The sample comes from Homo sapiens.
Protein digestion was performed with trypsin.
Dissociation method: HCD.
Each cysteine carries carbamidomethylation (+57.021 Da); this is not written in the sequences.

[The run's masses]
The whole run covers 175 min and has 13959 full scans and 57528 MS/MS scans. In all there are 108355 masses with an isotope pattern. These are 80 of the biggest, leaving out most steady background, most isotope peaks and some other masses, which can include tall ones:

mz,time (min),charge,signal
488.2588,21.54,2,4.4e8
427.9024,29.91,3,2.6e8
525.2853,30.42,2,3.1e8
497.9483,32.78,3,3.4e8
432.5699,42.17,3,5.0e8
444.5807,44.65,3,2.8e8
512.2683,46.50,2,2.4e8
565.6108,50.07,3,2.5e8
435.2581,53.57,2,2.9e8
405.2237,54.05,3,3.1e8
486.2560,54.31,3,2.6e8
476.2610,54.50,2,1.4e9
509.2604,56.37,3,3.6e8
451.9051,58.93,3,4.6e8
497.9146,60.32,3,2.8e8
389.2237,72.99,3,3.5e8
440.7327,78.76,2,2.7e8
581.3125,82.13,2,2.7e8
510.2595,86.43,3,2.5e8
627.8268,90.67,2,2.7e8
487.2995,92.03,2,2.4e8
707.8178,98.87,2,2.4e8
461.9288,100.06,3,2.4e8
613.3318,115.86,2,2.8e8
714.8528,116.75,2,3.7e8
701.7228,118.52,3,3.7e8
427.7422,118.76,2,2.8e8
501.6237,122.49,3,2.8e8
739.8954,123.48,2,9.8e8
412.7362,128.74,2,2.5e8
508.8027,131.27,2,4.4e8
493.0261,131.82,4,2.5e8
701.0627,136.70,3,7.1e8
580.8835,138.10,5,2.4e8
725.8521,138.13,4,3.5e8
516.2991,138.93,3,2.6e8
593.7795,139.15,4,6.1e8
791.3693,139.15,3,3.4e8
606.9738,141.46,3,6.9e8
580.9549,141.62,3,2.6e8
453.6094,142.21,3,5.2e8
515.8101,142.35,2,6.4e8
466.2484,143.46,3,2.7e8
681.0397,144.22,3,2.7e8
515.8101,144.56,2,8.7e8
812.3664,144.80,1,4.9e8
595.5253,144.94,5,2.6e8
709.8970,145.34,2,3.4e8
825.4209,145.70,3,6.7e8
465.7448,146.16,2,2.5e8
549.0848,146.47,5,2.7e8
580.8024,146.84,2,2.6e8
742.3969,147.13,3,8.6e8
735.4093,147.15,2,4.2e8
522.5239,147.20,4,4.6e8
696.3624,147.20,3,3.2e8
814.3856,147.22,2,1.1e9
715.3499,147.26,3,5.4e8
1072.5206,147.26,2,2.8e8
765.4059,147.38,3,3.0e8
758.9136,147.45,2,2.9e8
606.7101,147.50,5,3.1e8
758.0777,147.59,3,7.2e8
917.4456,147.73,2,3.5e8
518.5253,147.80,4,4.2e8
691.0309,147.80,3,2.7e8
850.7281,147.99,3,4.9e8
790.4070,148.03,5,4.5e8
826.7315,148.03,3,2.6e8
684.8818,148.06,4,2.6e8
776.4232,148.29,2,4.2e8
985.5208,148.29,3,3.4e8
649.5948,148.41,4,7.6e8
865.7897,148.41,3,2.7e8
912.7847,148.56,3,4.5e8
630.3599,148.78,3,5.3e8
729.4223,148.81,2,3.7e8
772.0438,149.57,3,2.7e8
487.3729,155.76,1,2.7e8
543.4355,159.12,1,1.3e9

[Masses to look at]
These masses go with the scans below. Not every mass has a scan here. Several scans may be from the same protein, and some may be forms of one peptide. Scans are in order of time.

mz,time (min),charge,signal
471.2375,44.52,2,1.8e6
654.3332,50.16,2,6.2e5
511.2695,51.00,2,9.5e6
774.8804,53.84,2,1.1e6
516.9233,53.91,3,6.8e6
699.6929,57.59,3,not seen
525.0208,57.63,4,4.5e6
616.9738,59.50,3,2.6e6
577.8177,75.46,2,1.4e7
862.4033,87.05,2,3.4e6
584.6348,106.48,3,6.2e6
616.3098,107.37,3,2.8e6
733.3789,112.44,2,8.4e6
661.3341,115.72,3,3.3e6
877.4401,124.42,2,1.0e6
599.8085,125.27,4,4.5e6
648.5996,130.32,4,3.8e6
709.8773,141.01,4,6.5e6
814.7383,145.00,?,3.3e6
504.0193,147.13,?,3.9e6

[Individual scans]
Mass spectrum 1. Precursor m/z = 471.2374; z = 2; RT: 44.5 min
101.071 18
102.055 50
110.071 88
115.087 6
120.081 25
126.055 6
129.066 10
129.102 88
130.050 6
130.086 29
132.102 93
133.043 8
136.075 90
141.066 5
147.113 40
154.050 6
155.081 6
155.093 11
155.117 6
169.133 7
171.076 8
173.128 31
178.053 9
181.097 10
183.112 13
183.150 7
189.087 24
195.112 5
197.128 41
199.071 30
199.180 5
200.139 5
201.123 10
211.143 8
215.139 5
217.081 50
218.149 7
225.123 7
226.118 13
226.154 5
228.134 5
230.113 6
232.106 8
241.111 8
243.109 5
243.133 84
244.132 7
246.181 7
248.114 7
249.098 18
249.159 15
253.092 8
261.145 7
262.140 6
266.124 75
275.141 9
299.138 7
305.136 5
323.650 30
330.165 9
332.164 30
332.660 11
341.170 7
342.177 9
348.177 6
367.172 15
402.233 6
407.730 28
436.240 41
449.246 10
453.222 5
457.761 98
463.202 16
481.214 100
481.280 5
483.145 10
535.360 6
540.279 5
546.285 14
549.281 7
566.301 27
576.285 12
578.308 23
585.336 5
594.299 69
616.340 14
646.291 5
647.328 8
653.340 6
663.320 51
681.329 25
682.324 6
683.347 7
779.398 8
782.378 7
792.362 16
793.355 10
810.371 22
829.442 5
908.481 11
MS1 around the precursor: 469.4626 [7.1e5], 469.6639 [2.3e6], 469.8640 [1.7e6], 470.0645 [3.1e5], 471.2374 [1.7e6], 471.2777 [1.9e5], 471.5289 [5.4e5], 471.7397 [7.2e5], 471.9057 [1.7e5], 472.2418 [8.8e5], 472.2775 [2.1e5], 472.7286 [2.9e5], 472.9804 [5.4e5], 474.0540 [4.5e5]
Explained peaks: y1+ 132.10, y2+ 261.15, y3+ 348.18, b2+ 266.12, b3+ 367.17, b4+ 481.21, b4++ 241.11, b5+ 594.30, b6+ 681.33, b6++ 341.17, b7+ 810.37, y2-H2O+ 243.13, y3-H2O+ 330.17, b2-H2O+ 248.11, b2-NH3+ 249.10, b4-H2O+ 463.20, b4-H2O++ 232.11, b5-H2O+ 576.29, b6-H2O+ 663.32, b6-H2O++ 332.16, b7-H2O+ 792.36, a4+ 453.22, a5+ 566.30, a6+ 653.34, a7+ 782.38, Imm-Q 101.07, Imm-E 102.06, Imm-H 110.07
Best hit: HQTNISEL - secure, 99%

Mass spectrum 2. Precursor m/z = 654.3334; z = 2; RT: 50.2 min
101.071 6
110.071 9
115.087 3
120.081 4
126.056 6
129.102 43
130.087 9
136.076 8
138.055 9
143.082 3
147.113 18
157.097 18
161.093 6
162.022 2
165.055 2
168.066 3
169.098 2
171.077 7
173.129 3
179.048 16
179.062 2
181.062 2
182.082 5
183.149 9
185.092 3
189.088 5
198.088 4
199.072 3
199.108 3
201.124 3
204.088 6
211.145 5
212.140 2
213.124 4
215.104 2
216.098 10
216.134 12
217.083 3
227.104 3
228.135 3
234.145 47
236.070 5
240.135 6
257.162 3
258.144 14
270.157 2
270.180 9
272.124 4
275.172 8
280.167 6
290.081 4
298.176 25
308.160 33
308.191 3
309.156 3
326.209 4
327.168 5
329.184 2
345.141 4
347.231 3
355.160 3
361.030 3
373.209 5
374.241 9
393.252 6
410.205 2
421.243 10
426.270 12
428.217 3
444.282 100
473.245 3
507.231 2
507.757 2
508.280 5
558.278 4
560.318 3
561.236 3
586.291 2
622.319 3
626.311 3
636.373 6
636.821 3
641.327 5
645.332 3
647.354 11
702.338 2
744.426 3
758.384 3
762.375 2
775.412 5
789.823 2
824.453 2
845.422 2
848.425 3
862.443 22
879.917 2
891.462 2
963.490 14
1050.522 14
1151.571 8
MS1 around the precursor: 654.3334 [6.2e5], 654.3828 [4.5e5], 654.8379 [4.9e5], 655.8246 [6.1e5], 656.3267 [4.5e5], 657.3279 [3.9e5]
Explained peaks: y1+ 147.11, y2+ 275.17, y3+ 374.24, y4+ 560.32, y5+ 647.35, y6+ 775.41, y7+ 862.44, y8+ 963.49, y9+ 1050.52, y10+ 1151.57, b2+ 157.10, b3+ 258.14, y1-NH3+ 130.09, y2-H2O+ 257.16, y6-NH3+ 758.38, y7-NH3+ 845.42, y8-H2O++ 473.25, b3-H2O+ 240.14, b4-H2O+ 327.17, b5-H2O+ 428.22, a2+ 129.10, prec-H2O++ 645.33, Imm-Q 101.07
Best hit: GVTSTSQSWVQK - secure, 99%

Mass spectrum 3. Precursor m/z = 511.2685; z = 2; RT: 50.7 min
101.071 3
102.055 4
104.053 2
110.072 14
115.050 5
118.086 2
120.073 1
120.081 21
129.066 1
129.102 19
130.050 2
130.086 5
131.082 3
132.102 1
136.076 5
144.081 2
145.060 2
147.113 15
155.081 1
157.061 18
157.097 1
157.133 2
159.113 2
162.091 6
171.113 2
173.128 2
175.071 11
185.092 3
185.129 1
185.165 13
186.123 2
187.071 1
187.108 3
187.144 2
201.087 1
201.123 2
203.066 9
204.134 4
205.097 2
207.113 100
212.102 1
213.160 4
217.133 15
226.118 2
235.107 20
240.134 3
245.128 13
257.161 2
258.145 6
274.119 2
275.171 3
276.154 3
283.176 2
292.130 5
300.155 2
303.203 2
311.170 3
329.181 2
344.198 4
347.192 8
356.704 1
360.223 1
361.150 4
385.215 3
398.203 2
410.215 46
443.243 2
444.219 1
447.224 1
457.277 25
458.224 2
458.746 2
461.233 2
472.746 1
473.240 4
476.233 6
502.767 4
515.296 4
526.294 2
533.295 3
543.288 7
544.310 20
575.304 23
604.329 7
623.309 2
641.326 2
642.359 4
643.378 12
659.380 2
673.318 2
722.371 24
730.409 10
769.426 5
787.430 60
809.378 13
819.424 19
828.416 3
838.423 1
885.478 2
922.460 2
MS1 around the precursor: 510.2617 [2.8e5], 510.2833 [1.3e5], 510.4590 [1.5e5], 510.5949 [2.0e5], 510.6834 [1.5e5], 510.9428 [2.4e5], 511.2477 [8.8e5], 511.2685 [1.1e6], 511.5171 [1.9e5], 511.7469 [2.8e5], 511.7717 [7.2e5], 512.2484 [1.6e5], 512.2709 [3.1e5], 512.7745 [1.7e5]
Explained peaks: y1+ 147.11, y3+ 303.20, y4+ 360.22, y5+ 457.28, y6+ 544.31, y7+ 643.38, y8+ 730.41, y9+ 787.43, b2+ 235.11, b3+ 292.13, y1-H2O+ 129.10, y1-NH3+ 130.09, y6-H2O+ 526.29, y8-H2O++ 356.70, y9-H2O+ 769.43, y9-H2O++ 385.22, y10-H2O++ 458.75, b3-H2O+ 274.12, b4-H2O+ 361.15, a2+ 207.11, internal GG 115.05, internal GS 145.06, internal PG 155.08, internal GV 157.10, internal SV-CO 159.11, internal SP 185.09, internal SV 187.11, internal FG 205.10, internal PGG 212.10, internal PGGV 311.17, Imm-F 120.08
Best hit: SFGSVSPGGVK - probable, 95%

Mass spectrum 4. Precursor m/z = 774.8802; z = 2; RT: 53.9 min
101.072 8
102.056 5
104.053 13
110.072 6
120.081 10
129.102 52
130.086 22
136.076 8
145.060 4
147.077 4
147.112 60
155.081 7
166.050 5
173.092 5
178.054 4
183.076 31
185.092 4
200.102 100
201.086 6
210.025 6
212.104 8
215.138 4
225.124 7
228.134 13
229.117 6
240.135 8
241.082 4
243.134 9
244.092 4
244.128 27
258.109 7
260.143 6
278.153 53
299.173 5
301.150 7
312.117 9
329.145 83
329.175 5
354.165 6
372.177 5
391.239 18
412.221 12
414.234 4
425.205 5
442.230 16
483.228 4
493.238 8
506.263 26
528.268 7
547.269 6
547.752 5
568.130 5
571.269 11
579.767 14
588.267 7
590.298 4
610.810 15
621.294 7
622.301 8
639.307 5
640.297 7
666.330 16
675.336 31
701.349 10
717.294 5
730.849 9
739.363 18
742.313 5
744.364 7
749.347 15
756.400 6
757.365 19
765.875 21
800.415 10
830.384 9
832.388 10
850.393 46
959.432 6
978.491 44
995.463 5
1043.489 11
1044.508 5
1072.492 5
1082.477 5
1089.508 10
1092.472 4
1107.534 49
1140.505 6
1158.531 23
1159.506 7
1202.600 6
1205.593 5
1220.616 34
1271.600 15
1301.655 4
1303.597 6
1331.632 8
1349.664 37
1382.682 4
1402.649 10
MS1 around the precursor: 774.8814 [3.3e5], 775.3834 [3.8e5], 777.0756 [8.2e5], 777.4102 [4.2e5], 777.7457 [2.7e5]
Explained peaks: y1+ 147.11, y2+ 278.15, y3+ 391.24, y4+ 506.26, y5+ 621.29, y6+ 749.35, y7+ 850.39, y8+ 978.49, y9+ 1107.53, y10+ 1220.62, y10++ 610.81, y11+ 1349.66, y11++ 675.34, y12++ 739.36, b2+ 200.10, b3+ 329.15, b4+ 442.23, b5+ 571.27, b7+ 800.42, b9+ 1043.49, b10+ 1158.53, b10++ 579.77, b11+ 1271.60, b12+ 1402.65, y1-H2O+ 129.10, y1-NH3+ 130.09, y2-H2O+ 260.14, y7-H2O+ 832.39, y9-H2O+ 1089.51, y10-H2O+ 1202.60, y11-H2O+ 1331.63, y11-H2O++ 666.33, y12-NH3++ 730.85, b2-NH3+ 183.08, b3-NH3+ 312.12, b4-NH3+ 425.21, b10-H2O+ 1140.51, a3+ 301.15, a4+ 414.23, prec-H2O++ 765.88, internal EL-CO 215.14, internal EL-H2O 225.12, internal DL 229.12, internal EL 243.13, internal QD 244.09, internal QE 258.11, internal ELE-H2O 354.17, internal ELE 372.18, Imm-Q 101.07, Imm-E 102.06, Imm-M 104.05
Best hit: AQELEKTQDDLMK - secure, 99%

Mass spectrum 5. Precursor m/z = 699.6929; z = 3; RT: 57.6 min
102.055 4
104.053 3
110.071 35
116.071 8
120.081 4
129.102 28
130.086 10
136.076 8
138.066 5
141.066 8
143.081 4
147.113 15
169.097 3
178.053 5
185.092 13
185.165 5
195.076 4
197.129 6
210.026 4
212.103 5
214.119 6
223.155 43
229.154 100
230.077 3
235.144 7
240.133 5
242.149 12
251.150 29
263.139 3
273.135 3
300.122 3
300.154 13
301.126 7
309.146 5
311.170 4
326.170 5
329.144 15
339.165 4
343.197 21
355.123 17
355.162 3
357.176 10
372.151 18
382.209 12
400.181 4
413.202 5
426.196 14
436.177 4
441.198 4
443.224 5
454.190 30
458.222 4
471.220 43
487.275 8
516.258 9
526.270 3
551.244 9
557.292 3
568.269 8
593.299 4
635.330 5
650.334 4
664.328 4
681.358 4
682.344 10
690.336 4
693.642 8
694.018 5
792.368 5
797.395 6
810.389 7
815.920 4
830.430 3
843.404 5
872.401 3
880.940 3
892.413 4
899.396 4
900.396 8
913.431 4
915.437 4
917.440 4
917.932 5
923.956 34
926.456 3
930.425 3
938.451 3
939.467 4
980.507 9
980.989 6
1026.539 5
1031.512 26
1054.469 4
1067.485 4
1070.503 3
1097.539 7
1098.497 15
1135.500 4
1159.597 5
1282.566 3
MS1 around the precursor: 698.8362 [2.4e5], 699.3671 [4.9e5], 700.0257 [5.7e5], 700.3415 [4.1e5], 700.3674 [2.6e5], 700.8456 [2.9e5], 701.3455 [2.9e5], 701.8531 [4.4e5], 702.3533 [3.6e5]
Explained peaks: y1+ 147.11, y6+ 650.33, y7+ 797.40, y9+ 1031.51, y9++ 516.26, y10+ 1159.60, y14++ 815.92, y16++ 923.96, y17++ 980.51, b2+ 251.15, b5+ 568.27, b6+ 681.36, b7+ 810.39, b8+ 938.45, b16++ 926.46, y1-H2O+ 129.10, y1-NH3+ 130.09, y2-NH3+ 229.15, y8-NH3+ 917.44, y11-H2O++ 635.33, y16-NH3++ 915.44, b16-NH3++ 917.93, a2+ 223.16, prec-NH3+++ 694.02, Imm-E 102.06, Imm-H 110.07, Imm-F 120.08
Best hit: HISETLEQKPHFESSTVK - secure, 99%

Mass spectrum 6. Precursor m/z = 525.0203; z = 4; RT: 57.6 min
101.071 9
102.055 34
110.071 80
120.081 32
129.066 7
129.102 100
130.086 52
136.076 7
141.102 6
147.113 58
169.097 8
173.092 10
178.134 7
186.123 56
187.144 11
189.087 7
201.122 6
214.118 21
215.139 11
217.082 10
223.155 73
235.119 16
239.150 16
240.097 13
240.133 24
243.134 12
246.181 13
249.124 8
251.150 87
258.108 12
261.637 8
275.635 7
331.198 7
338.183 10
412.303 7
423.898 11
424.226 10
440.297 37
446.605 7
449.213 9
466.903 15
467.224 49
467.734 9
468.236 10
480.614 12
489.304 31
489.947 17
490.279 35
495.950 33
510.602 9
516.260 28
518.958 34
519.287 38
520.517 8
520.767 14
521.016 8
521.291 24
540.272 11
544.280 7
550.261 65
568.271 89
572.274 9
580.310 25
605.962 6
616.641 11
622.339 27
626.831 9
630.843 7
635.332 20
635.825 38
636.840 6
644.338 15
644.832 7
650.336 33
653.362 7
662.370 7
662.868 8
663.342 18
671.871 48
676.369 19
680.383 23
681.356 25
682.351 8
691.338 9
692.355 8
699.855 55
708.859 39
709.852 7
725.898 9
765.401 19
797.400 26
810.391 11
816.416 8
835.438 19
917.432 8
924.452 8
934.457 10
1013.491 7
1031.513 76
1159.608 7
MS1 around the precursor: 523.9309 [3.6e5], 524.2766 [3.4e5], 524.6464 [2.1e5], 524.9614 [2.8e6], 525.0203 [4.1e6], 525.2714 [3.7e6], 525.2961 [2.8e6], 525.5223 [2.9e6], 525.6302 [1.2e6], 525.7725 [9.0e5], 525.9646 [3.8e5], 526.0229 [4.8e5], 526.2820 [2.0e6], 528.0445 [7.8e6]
The same neutral mass as scan 5, at another charge and at about the same time. Shared peaks include that scan's b6+, b7+, y1+, y6+, y7+, y9+, y9++ and y10+.
Explained peaks: y1+ 147.11, y2+ 246.18, y5+ 521.29, y6+ 650.34, y7+ 797.40, y8+ 934.46, y8++ 467.73, y9+ 1031.51, y9++ 516.26, y10+ 1159.61, y10++ 580.31, y11++ 644.34, y12++ 708.86, y13++ 765.40, y13+++ 510.60, y14+++ 544.28, b2+ 251.15, b3+ 338.18, b4+ 467.22, b5+ 568.27, b6+ 681.36, b7+ 810.39, y1-H2O+ 129.10, y1-NH3+ 130.09, y8-NH3+ 917.43, y11-H2O++ 635.33, y11-NH3++ 635.83, y12-H2O++ 699.86, b4-H2O+ 449.21, b5-H2O+ 550.26, b5-H2O++ 275.64, b6-H2O+ 663.34, a2+ 223.16, a5+ 540.27, a6+ 653.36, prec-H2O++++ 520.52, prec-NH3++++ 520.77, internal TL-CO 187.14, internal ST 189.09, internal IS 201.12, internal TL 215.14, internal SE 217.08, internal PH 235.12, internal EQ-H2O 240.10, internal LE 243.13, internal EQ 258.11, Imm-Q 101.07, Imm-E 102.06, Imm-H 110.07, Imm-F 120.08, y8++ isotope 468.24, prec-NH3++++ isotope 521.02
Best hit: HISETLEQKPHFESSTVK - secure, 99%

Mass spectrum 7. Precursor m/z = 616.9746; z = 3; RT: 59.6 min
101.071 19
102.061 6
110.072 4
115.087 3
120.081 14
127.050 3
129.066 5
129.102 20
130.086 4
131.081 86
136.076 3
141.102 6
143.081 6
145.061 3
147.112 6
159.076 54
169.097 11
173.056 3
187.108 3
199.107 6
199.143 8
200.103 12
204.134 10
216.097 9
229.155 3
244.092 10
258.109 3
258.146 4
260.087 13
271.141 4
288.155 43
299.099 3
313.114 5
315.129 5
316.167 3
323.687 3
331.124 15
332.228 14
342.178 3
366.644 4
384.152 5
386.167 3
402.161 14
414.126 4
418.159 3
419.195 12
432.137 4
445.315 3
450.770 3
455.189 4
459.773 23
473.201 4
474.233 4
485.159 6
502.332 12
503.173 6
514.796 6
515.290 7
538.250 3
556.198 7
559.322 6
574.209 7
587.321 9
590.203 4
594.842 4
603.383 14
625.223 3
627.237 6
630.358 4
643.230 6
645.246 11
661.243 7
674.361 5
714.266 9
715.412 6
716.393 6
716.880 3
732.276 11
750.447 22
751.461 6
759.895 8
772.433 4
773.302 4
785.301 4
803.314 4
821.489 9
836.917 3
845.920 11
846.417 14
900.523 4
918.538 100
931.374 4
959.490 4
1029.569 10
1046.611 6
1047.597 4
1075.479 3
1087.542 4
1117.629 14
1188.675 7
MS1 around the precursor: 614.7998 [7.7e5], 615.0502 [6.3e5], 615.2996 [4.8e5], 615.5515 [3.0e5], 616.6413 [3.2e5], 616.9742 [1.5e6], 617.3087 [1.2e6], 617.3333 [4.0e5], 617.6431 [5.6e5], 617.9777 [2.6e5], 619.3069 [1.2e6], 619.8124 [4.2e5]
Explained peaks: y1+ 147.11, y2+ 204.13, y3+ 332.23, y4+ 445.32, y5+ 502.33, y6+ 603.38, y7+ 750.45, y8+ 821.49, y9+ 918.54, y9++ 459.77, y10+ 1046.61, y11+ 1117.63, y11++ 559.32, y12+ 1188.68, y12++ 594.84, y13++ 630.36, y15++ 716.39, y16++ 759.90, y18++ 845.92, b2+ 159.08, b3+ 216.10, b4+ 331.12, b5+ 418.16, b7+ 590.20, b8+ 661.24, b9+ 732.28, b10+ 803.31, b11+ 931.37, y1-H2O+ 129.10, y1-NH3+ 130.09, y2-NH3+ 187.11, y9-H2O+ 900.52, y9-H2O++ 450.77, y10-NH3+ 1029.57, y10-H2O++ 514.80, y10-NH3++ 515.29, y18-H2O++ 836.92, b4-H2O+ 313.11, b8-H2O+ 643.23, b9-H2O+ 714.27, b10-H2O+ 785.30, a2+ 131.08, internal AA-CO 115.09, internal SG-H2O 127.05, internal AG 129.07, internal PA-CO 141.10, internal AA 143.08, internal SG 145.06, internal PA 169.10, internal GD 173.06, internal AQ 200.10, internal AGD 244.09, internal DAA 258.11, internal GDS 260.09, internal AAQ 271.14, internal GDAA 315.13, internal PAF 316.17, internal AAAQ 342.18, internal PAFTG 474.23, internal PAFTGI 587.32, Imm-Q 101.07, Imm-F 120.08, y18++ isotope 846.42
Best hit: SAGDSGDAAAQPAFTGIKGK - secure, 99%

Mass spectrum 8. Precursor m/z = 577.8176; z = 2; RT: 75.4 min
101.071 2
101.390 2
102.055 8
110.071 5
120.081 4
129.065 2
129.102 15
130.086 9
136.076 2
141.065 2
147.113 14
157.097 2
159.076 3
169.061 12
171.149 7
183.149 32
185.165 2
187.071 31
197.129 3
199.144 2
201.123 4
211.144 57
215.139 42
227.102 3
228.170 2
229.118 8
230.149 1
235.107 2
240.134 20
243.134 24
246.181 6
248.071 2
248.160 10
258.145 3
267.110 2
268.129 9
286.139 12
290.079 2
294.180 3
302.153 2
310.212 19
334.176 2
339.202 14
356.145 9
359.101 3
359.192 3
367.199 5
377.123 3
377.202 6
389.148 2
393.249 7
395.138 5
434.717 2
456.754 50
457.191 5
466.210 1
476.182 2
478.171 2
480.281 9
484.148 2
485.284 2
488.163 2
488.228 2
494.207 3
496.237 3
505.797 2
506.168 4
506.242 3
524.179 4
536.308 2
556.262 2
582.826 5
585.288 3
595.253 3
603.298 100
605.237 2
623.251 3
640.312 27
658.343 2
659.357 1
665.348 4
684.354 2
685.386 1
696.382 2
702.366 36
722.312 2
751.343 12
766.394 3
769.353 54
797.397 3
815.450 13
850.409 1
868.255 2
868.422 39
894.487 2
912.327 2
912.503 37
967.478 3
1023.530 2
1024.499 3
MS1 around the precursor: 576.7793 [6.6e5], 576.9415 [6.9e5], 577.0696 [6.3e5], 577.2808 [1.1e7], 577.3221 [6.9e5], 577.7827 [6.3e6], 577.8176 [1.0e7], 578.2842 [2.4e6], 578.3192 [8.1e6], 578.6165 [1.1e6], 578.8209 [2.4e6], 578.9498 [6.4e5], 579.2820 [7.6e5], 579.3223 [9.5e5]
Explained peaks: y1+ 147.11, y2+ 248.16, y3+ 377.20, y4+ 506.24, y5+ 603.30, y5++ 302.15, y6+ 702.37, y7+ 815.45, y8+ 912.50, y8++ 456.75, b2+ 243.13, y1-H2O+ 129.10, y1-NH3+ 130.09, y2-H2O+ 230.15, y3-H2O+ 359.19, y5-H2O+ 585.29, y6-H2O+ 684.35, y8-H2O+ 894.49, y9-H2O+ 1023.53, a2+ 215.14, internal PLV 310.21, internal PEE 356.15, internal PEET 457.19, internal PLVPE 536.31, internal PLVPEE 665.35, Imm-E 102.06
Best hit: IEPLVPEETK - secure, 99%

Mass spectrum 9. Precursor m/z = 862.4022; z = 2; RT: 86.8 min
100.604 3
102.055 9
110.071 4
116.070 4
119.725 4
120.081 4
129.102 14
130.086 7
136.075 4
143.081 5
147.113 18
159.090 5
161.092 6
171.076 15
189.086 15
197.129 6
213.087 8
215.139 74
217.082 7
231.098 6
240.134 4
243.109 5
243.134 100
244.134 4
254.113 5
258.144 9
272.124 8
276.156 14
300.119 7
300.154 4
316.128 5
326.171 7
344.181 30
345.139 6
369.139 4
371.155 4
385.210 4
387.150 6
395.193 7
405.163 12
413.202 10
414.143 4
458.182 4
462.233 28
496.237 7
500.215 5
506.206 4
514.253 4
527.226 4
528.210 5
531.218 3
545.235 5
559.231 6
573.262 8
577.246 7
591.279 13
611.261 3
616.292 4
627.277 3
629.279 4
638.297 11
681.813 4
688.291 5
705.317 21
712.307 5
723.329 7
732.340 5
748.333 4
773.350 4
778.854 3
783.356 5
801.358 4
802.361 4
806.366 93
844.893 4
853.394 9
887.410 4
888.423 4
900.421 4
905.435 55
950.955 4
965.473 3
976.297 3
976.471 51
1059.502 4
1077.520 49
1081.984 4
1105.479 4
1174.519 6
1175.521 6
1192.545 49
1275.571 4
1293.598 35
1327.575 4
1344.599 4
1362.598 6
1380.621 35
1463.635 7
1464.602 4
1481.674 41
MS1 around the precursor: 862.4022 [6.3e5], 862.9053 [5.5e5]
Explained peaks: y1+ 147.11, y2+ 276.16, y3+ 462.23, y4+ 591.28, y5+ 705.32, y6+ 806.37, y7+ 905.44, y8+ 976.47, y9+ 1077.52, y10+ 1192.55, y11+ 1293.60, y12+ 1380.62, y13+ 1481.67, b2+ 243.13, b3+ 344.18, b7+ 748.33, y1-H2O+ 129.10, y1-NH3+ 130.09, y2-H2O+ 258.14, y4-H2O+ 573.26, y5-NH3+ 688.29, y9-H2O+ 1059.50, y10-NH3+ 1175.52, y11-H2O++ 638.30, y12-H2O++ 681.81, y13-H2O++ 732.34, b3-H2O+ 326.17, b4-H2O+ 413.20, b5-H2O+ 514.25, b6-H2O+ 629.28, b8-H2O+ 801.36, b9-H2O+ 900.42, a2+ 215.14, prec-H2O++ 853.39, internal TS-CO 161.09, internal TS-H2O 171.08, internal TS 189.09, internal ET-H2O 213.09, internal TD 217.08, internal ET 231.10, internal EW 316.13, internal TNE 345.14, internal TSTD 405.16, internal TNEW 531.22, Imm-E 102.06, Imm-W 159.09
Best hit: LETSTDTAVTNEWEK - secure, 99%

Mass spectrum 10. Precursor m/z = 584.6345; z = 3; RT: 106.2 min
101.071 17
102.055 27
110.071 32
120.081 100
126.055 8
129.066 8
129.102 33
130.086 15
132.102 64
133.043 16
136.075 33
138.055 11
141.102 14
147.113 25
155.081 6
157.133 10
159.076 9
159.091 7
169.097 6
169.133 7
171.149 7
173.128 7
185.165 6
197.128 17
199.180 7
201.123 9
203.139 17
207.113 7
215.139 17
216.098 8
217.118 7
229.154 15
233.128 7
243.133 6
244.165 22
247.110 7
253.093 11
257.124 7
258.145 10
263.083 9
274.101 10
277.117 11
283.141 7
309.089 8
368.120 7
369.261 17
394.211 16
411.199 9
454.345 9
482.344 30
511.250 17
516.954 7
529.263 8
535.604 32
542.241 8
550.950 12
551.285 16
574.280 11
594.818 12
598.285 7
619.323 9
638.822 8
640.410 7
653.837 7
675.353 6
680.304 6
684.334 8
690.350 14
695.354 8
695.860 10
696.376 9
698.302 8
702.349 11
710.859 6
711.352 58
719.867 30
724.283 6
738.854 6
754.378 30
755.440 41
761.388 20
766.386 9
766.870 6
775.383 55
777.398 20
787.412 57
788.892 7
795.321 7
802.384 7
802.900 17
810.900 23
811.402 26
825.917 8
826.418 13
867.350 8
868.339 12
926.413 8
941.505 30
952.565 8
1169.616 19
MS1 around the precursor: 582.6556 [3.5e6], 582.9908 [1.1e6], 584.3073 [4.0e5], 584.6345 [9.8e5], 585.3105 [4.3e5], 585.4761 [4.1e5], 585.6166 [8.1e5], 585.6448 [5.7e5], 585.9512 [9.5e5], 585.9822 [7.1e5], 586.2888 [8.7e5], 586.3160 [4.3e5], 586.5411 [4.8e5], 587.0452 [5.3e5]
Explained peaks: y1+ 132.10, y2+ 203.14, y6+ 698.30, y8+ 926.41, b3+ 369.26, b4+ 482.34, b6+ 640.41, b7+ 755.44, b9+ 941.51, b11+ 1169.62, b12++ 653.84, b13++ 711.35, b14++ 775.38, b15++ 810.90, y5-H2O++ 283.14, y6-H2O+ 680.30, b13-H2O++ 702.35, b14-NH3++ 766.87, b15-NH3++ 802.38, internal TGD 274.10, internal DHD 368.12, Imm-Q 101.07, Imm-H 110.07, b15++ isotope 811.40
Best hit: RIVITGDADIDHDQAL - secure, 99%

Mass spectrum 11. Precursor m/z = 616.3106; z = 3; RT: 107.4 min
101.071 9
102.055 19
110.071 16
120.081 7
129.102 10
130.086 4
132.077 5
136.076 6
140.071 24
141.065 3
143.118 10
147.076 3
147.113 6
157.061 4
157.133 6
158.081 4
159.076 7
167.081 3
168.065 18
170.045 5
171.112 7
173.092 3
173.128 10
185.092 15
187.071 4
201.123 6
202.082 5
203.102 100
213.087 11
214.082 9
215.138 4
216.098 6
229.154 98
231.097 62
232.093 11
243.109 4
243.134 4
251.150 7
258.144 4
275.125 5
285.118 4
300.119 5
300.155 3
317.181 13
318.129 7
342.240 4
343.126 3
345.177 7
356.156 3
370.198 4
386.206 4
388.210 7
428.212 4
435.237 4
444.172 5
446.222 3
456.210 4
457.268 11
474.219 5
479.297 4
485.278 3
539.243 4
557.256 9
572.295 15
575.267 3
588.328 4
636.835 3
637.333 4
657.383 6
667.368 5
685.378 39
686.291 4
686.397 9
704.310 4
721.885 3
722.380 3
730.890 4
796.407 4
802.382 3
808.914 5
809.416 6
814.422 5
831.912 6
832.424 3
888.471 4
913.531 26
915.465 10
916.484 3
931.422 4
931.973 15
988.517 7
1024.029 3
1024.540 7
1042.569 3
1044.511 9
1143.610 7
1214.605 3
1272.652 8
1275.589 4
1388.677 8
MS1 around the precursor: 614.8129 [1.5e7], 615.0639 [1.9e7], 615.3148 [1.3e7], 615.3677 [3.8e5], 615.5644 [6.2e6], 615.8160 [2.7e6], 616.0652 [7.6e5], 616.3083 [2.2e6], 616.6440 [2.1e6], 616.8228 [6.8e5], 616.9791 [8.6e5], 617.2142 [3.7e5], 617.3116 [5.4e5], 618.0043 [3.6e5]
Explained peaks: y2+ 229.15, y3+ 342.24, y4+ 479.30, y8+ 913.53, y8++ 457.27, y9+ 1042.57, y10+ 1143.61, y11+ 1272.65, y11++ 636.84, y13++ 721.89, y15++ 808.91, b2+ 231.10, b3+ 318.13, b6+ 575.27, b7+ 704.31, b2-H2O+ 213.09, b3-H2O+ 300.12, b5-H2O+ 444.17, b6-H2O+ 557.26, a2+ 203.10, internal GI-CO 143.12, internal GI 171.11, internal TV-CO 173.13, internal TV 201.12, internal SSG-H2O 214.08, internal IE-CO 215.14, internal SSG 232.09, internal IE 243.13, internal HL 251.15, internal SGI 258.14, internal HH 275.13, internal GIE 300.16, internal SSGI 345.18, internal HHL 388.21, internal PTVH 435.24, internal PTVHH 572.30, internal PTVHHL 685.38, Imm-E 102.06, Imm-H 110.07, y11++ isotope 637.33, y13++ isotope 722.38, y15++ isotope 809.42
Best hit: TESSGIETEPTVHHLPL - secure, 99%

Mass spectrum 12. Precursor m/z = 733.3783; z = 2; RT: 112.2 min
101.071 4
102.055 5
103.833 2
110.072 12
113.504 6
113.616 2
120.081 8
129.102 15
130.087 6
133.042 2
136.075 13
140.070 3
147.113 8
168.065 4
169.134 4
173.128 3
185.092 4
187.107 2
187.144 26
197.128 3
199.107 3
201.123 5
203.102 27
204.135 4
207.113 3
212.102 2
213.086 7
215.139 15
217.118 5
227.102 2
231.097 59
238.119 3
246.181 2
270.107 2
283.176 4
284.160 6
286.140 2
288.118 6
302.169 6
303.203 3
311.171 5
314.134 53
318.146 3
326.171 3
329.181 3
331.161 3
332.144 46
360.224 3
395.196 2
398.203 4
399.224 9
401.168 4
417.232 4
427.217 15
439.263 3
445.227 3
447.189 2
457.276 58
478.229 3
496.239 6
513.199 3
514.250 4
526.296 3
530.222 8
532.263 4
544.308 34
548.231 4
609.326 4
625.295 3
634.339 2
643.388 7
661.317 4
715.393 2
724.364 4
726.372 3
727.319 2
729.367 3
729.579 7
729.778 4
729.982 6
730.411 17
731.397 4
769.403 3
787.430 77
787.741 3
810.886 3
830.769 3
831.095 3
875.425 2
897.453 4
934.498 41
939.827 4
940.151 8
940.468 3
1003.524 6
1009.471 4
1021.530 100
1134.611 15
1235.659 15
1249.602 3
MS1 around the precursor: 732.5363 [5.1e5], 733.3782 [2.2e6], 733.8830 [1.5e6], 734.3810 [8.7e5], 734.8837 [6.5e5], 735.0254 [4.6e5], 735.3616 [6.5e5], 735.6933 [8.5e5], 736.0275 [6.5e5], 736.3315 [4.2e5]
Relative to scan 3, the neutral mass is about 444.22 Da heavier. The peaks in common include that scan's y1+, y3+, y4+, y5+, y6+, y8+ and y9+.
Explained peaks: y1+ 147.11, y2+ 246.18, y3+ 303.20, y4+ 360.22, y5+ 457.28, y6+ 544.31, y8+ 730.41, y9+ 787.43, y10+ 934.50, y11+ 1021.53, y12+ 1134.61, y13+ 1235.66, b2+ 231.10, b3+ 332.14, b4+ 445.23, b5+ 532.26, y1-H2O+ 129.10, y1-NH3+ 130.09, y6-H2O+ 526.30, y11-H2O+ 1003.52, y13-H2O++ 609.33, b2-H2O+ 213.09, b3-H2O+ 314.13, b4-H2O+ 427.22, b5-H2O+ 514.25, b6-H2O+ 661.32, a2+ 203.10, a4+ 417.23, internal IS-CO 173.13, internal SP 185.09, internal SV 187.11, internal TI-CO 187.14, internal TI-H2O 197.13, internal IS 201.12, internal PGG 212.10, internal TI 215.14, internal VSP 284.16, internal TIS 302.17, internal PGGV 311.17, internal GSVS 331.16, Imm-E 102.06, Imm-F 120.08
Best hit: TETISFGSVSPGGVK - secure, 99%

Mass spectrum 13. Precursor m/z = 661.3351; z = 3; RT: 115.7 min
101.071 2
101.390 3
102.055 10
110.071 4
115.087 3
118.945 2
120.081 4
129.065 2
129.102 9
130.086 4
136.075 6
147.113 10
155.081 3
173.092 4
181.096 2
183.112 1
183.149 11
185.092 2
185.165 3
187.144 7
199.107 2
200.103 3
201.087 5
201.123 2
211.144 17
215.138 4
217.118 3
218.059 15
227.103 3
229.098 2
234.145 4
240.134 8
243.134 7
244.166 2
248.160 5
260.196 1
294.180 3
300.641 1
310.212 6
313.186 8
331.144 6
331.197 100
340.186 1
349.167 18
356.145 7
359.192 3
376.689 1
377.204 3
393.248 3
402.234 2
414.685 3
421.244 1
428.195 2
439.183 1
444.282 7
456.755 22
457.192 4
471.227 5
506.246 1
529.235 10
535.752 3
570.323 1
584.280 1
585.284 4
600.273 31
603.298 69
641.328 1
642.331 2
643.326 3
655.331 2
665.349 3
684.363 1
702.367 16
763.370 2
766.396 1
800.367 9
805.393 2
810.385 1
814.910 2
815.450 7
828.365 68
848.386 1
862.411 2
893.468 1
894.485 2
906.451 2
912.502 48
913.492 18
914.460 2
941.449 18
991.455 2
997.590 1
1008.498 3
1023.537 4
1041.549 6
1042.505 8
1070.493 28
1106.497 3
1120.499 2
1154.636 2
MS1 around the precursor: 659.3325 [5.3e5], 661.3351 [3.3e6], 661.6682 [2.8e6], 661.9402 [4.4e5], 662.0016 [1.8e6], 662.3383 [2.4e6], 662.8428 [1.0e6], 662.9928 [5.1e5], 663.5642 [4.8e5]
Relative to scan 8, the neutral mass is about 827.36 Da heavier. Shared peaks include that scan's y2+, y3+, y4+, y5+, y6+, y7+, y8+ and y8++. Shifted by that mass: scan 8's b2+ to 1070.49 (b9+ here).
Explained peaks: y1+ 147.11, y2+ 248.16, y3+ 377.20, y4+ 506.25, y5+ 603.30, y6+ 702.37, y7+ 815.45, y8+ 912.50, y8++ 456.76, y9+ 1041.55, y10+ 1154.64, b4+ 529.24, b5+ 600.27, b5++ 300.64, b6++ 349.17, b7+ 828.37, b7++ 414.69, b8+ 941.45, b8++ 471.23, b9+ 1070.49, b9++ 535.75, b10++ 584.28, y1-H2O+ 129.10, y1-NH3+ 130.09, y3-H2O+ 359.19, y5-H2O+ 585.28, y8-H2O+ 894.49, y9-H2O+ 1023.54, a7+ 800.37, a9+ 1042.51, prec-H2O+++ 655.33, internal PL-CO 183.15, internal EP-CO 199.11, internal PL 211.14, internal IE-CO 215.14, internal EP 227.10, internal PM 229.10, internal IE 243.13, internal PLV 310.21, internal IEP 340.19, internal PEE 356.15, internal PEET 457.19, internal PLVPEE 665.35, Imm-Q 101.07, Imm-E 102.06
Best hit: RQEDAPMIEPLVPEETK - secure, 99%

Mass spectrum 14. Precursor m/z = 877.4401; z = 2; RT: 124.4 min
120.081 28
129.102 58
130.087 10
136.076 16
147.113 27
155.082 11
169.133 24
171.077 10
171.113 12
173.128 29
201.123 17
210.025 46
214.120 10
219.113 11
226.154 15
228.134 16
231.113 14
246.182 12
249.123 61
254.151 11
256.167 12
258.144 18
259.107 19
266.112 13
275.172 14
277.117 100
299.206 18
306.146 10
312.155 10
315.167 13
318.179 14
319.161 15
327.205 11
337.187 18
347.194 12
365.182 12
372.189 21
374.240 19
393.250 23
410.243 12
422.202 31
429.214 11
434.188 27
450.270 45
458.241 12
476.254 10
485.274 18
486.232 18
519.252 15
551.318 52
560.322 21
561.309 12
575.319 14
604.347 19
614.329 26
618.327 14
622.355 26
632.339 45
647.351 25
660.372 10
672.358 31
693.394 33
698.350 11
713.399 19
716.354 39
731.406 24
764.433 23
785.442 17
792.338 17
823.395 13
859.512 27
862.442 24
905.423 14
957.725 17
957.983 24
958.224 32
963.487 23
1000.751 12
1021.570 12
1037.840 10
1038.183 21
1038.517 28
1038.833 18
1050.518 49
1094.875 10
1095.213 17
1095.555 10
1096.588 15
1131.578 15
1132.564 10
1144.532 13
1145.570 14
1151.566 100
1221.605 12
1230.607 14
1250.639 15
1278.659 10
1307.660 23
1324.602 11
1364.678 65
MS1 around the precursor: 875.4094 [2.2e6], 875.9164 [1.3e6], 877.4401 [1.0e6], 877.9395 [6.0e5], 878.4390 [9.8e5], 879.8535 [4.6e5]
Against scan 2, this peptide measures about 446.21 Da heavier. Shared peaks include that scan's y2+, y3+, y4+, y5+, y7+, y8+, y9+ and y10+.
Explained peaks: y1+ 147.11, y2+ 275.17, y3+ 374.24, y4+ 560.32, y5+ 647.35, y7+ 862.44, y8+ 963.49, y9+ 1050.52, y10+ 1151.57, y11+ 1250.64, y12+ 1307.66, y13+ 1364.68, b2+ 277.12, y1-H2O+ 129.10, y1-NH3+ 130.09, y2-NH3+ 258.14, b2-H2O+ 259.11, b3-H2O+ 372.19, b4-H2O+ 429.21, b5-H2O+ 486.23, a2+ 249.12, internal GGV 214.12, internal IGG 228.13, internal GGVT 315.17, internal FIG 318.18, internal IGGV 327.21, Imm-F 120.08
Best hit: EFIGGVTSTSQSWVQK - secure, 99%

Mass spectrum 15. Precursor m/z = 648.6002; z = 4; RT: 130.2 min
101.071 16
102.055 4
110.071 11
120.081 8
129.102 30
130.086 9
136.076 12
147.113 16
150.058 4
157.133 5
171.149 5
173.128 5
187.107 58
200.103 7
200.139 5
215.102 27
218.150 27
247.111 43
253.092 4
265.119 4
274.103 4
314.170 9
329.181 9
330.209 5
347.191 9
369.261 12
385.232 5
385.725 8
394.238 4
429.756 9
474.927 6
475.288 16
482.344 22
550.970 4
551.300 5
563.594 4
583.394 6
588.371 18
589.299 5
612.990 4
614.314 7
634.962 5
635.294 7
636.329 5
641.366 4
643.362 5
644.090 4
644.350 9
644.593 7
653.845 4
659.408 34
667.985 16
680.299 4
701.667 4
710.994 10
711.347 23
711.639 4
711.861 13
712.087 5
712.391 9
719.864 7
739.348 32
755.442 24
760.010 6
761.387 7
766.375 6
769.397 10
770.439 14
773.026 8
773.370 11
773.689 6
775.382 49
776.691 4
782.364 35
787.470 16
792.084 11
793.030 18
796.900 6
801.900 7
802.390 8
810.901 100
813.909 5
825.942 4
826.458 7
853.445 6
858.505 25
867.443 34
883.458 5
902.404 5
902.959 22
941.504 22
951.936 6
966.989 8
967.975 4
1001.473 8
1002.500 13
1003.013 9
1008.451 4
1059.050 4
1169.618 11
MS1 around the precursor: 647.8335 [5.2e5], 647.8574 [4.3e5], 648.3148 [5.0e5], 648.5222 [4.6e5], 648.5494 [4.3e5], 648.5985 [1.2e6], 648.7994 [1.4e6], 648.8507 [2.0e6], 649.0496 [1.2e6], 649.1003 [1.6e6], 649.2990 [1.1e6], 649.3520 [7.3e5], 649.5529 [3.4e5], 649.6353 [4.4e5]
Compared with scan 10, the neutral mass is about 839.49 Da heavier. Recurring here: scan 10's b4+, b7+, b9+, b11+, b12++, b13++, b14++ and b15++.
Explained peaks: y1+ 147.11, y2+ 218.15, y3+ 347.19, y4+ 475.29, y5+ 588.37, y6+ 659.41, y6++ 330.21, y7+ 787.47, y7++ 394.24, y8+ 858.51, y8++ 429.76, y12++ 643.36, y13+++ 474.93, y14++ 769.40, y15++ 825.94, y15+++ 550.97, y16++ 883.46, y16+++ 589.30, y17+++ 612.99, b3+ 369.26, b4+ 482.34, b5+ 583.39, b7+ 755.44, b9+ 941.50, b11+ 1169.62, b12++ 653.85, b13++ 711.35, b14++ 775.38, b15++ 810.90, b16++ 867.44, b17++ 902.96, b18++ 966.99, b19++ 1002.50, b20++ 1059.05, b22+++ 792.08, y1-H2O+ 129.10, y1-NH3+ 130.09, y2-H2O+ 200.14, y3-H2O+ 329.18, y7-NH3+ 770.44, y7-H2O++ 385.23, y7-NH3++ 385.73, y18-NH3++ 967.98, b14-H2O++ 766.38, b15-H2O++ 801.90, b15-NH3++ 802.39, prec-H2O++++ 644.09, prec-NH3++++ 644.35, internal QA 200.10, internal DH 253.09, internal TGD 274.10, Imm-Q 101.07, Imm-E 102.06, Imm-H 110.07, y15+++ isotope 551.30
Best hit: RIVITGDADIDHDQALAQAIKEAK - secure, 99%

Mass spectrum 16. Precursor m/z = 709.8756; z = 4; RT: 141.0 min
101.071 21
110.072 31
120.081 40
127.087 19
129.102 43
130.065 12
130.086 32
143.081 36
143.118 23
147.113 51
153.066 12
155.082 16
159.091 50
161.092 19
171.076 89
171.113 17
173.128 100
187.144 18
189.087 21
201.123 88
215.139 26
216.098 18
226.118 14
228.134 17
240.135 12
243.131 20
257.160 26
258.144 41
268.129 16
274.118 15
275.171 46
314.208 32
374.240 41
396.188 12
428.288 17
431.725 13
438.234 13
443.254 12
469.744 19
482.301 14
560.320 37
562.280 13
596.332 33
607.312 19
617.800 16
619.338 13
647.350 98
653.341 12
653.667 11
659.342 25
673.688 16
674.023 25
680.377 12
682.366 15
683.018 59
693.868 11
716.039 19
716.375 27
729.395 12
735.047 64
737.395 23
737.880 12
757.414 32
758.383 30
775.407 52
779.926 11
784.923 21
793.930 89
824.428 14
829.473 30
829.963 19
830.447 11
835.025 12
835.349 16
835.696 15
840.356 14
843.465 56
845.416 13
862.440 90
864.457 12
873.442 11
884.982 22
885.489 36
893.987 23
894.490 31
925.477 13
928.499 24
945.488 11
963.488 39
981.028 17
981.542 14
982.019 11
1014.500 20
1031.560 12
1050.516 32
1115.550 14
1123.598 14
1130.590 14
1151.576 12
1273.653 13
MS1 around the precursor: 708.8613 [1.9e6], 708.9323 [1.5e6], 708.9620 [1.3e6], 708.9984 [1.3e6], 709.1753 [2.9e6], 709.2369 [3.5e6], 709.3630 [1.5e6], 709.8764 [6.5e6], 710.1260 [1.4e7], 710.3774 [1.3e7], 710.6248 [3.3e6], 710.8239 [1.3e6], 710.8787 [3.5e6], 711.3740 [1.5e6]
Compared with scan 14, the neutral mass is about 1082.61 Da heavier. The peaks in common include scan 14's y2+, y3+, y4+, y5+, y7+, y8+, y9+ and y10+.
Explained peaks: y1+ 147.11, y2+ 275.17, y3+ 374.24, y4+ 560.32, y5+ 647.35, y6+ 775.41, y7+ 862.44, y7++ 431.73, y8+ 963.49, y9+ 1050.52, y10+ 1151.58, b2+ 201.12, b3+ 314.21, b4+ 443.25, b7+ 757.41, b15++ 793.93, b16++ 843.47, b17++ 893.99, b17+++ 596.33, y1-H2O+ 129.10, y1-NH3+ 130.09, y2-H2O+ 257.16, y2-NH3+ 258.14, y6-NH3+ 758.38, y7-NH3+ 845.42, y8-H2O+ 945.49, b15-H2O++ 784.92, b17-H2O++ 884.98, b18-H2O++ 928.50, a2+ 173.13, internal IG-CO 143.12, internal TS-CO 161.09, internal TS-H2O 171.08, internal IG 171.11, internal TS 189.09, internal SQ 216.10, internal VQ 228.13, internal SW 274.12, Imm-Q 101.07, Imm-F 120.08, Imm-W 159.09, b17-H2O++ isotope 885.49, b17++ isotope 894.49
Best hit: SLLESARKPTEFIGGVTSTSQSWVQK - secure, 99%

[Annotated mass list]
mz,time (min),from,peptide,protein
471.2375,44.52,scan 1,HQTNISEL,EPB41L3
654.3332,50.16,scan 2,GVTSTSQSWVQK,EPB41L3
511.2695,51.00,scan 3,SFGSVSPGGVK,EPB41L3
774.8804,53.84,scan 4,AQELEKTQDDLMK,EPB41L3
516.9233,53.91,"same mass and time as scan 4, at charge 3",AQELEKTQDDLMK,EPB41L3
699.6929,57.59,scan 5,HISETLEQKPHFESSTVK,EPB41L3
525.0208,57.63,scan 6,HISETLEQKPHFESSTVK,EPB41L3
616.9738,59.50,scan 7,SAGDSGDAAAQPAFTGIKGK,EPB41L3
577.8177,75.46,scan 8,IEPLVPEETK,EPB41L3
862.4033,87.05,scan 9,LETSTDTAVTNEWEK,EPB41L3
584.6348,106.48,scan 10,RIVITGDADIDHDQAL,EPB41L3
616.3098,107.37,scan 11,TESSGIETEPTVHHLPL,EPB41L3
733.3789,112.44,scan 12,TETISFGSVSPGGVK,EPB41L3
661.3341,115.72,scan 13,RQEDAPMIEPLVPEETK,EPB41L3
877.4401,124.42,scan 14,EFIGGVTSTSQSWVQK,EPB41L3
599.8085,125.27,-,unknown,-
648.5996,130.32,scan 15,RIVITGDADIDHDQALAQAIKEAK,EPB41L3
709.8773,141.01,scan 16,SLLESARKPTEFIGGVTSTSQSWVQK,EPB41L3
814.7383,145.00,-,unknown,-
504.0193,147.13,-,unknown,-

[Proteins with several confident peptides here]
- Scans 1, 2, 3, 4, 5, 6, 7, 8, 9, 10, 11, 12, 13, 14, 15 and 16: 15 peptides of Band 4.1-like protein 3 (EPB41L3, Q9Y2J2). These scans cover residues 718-738, 743-757, 769-785, 800-825, 830-846, 873-892, 935-967 and 1038-1061 of its 1087 residues.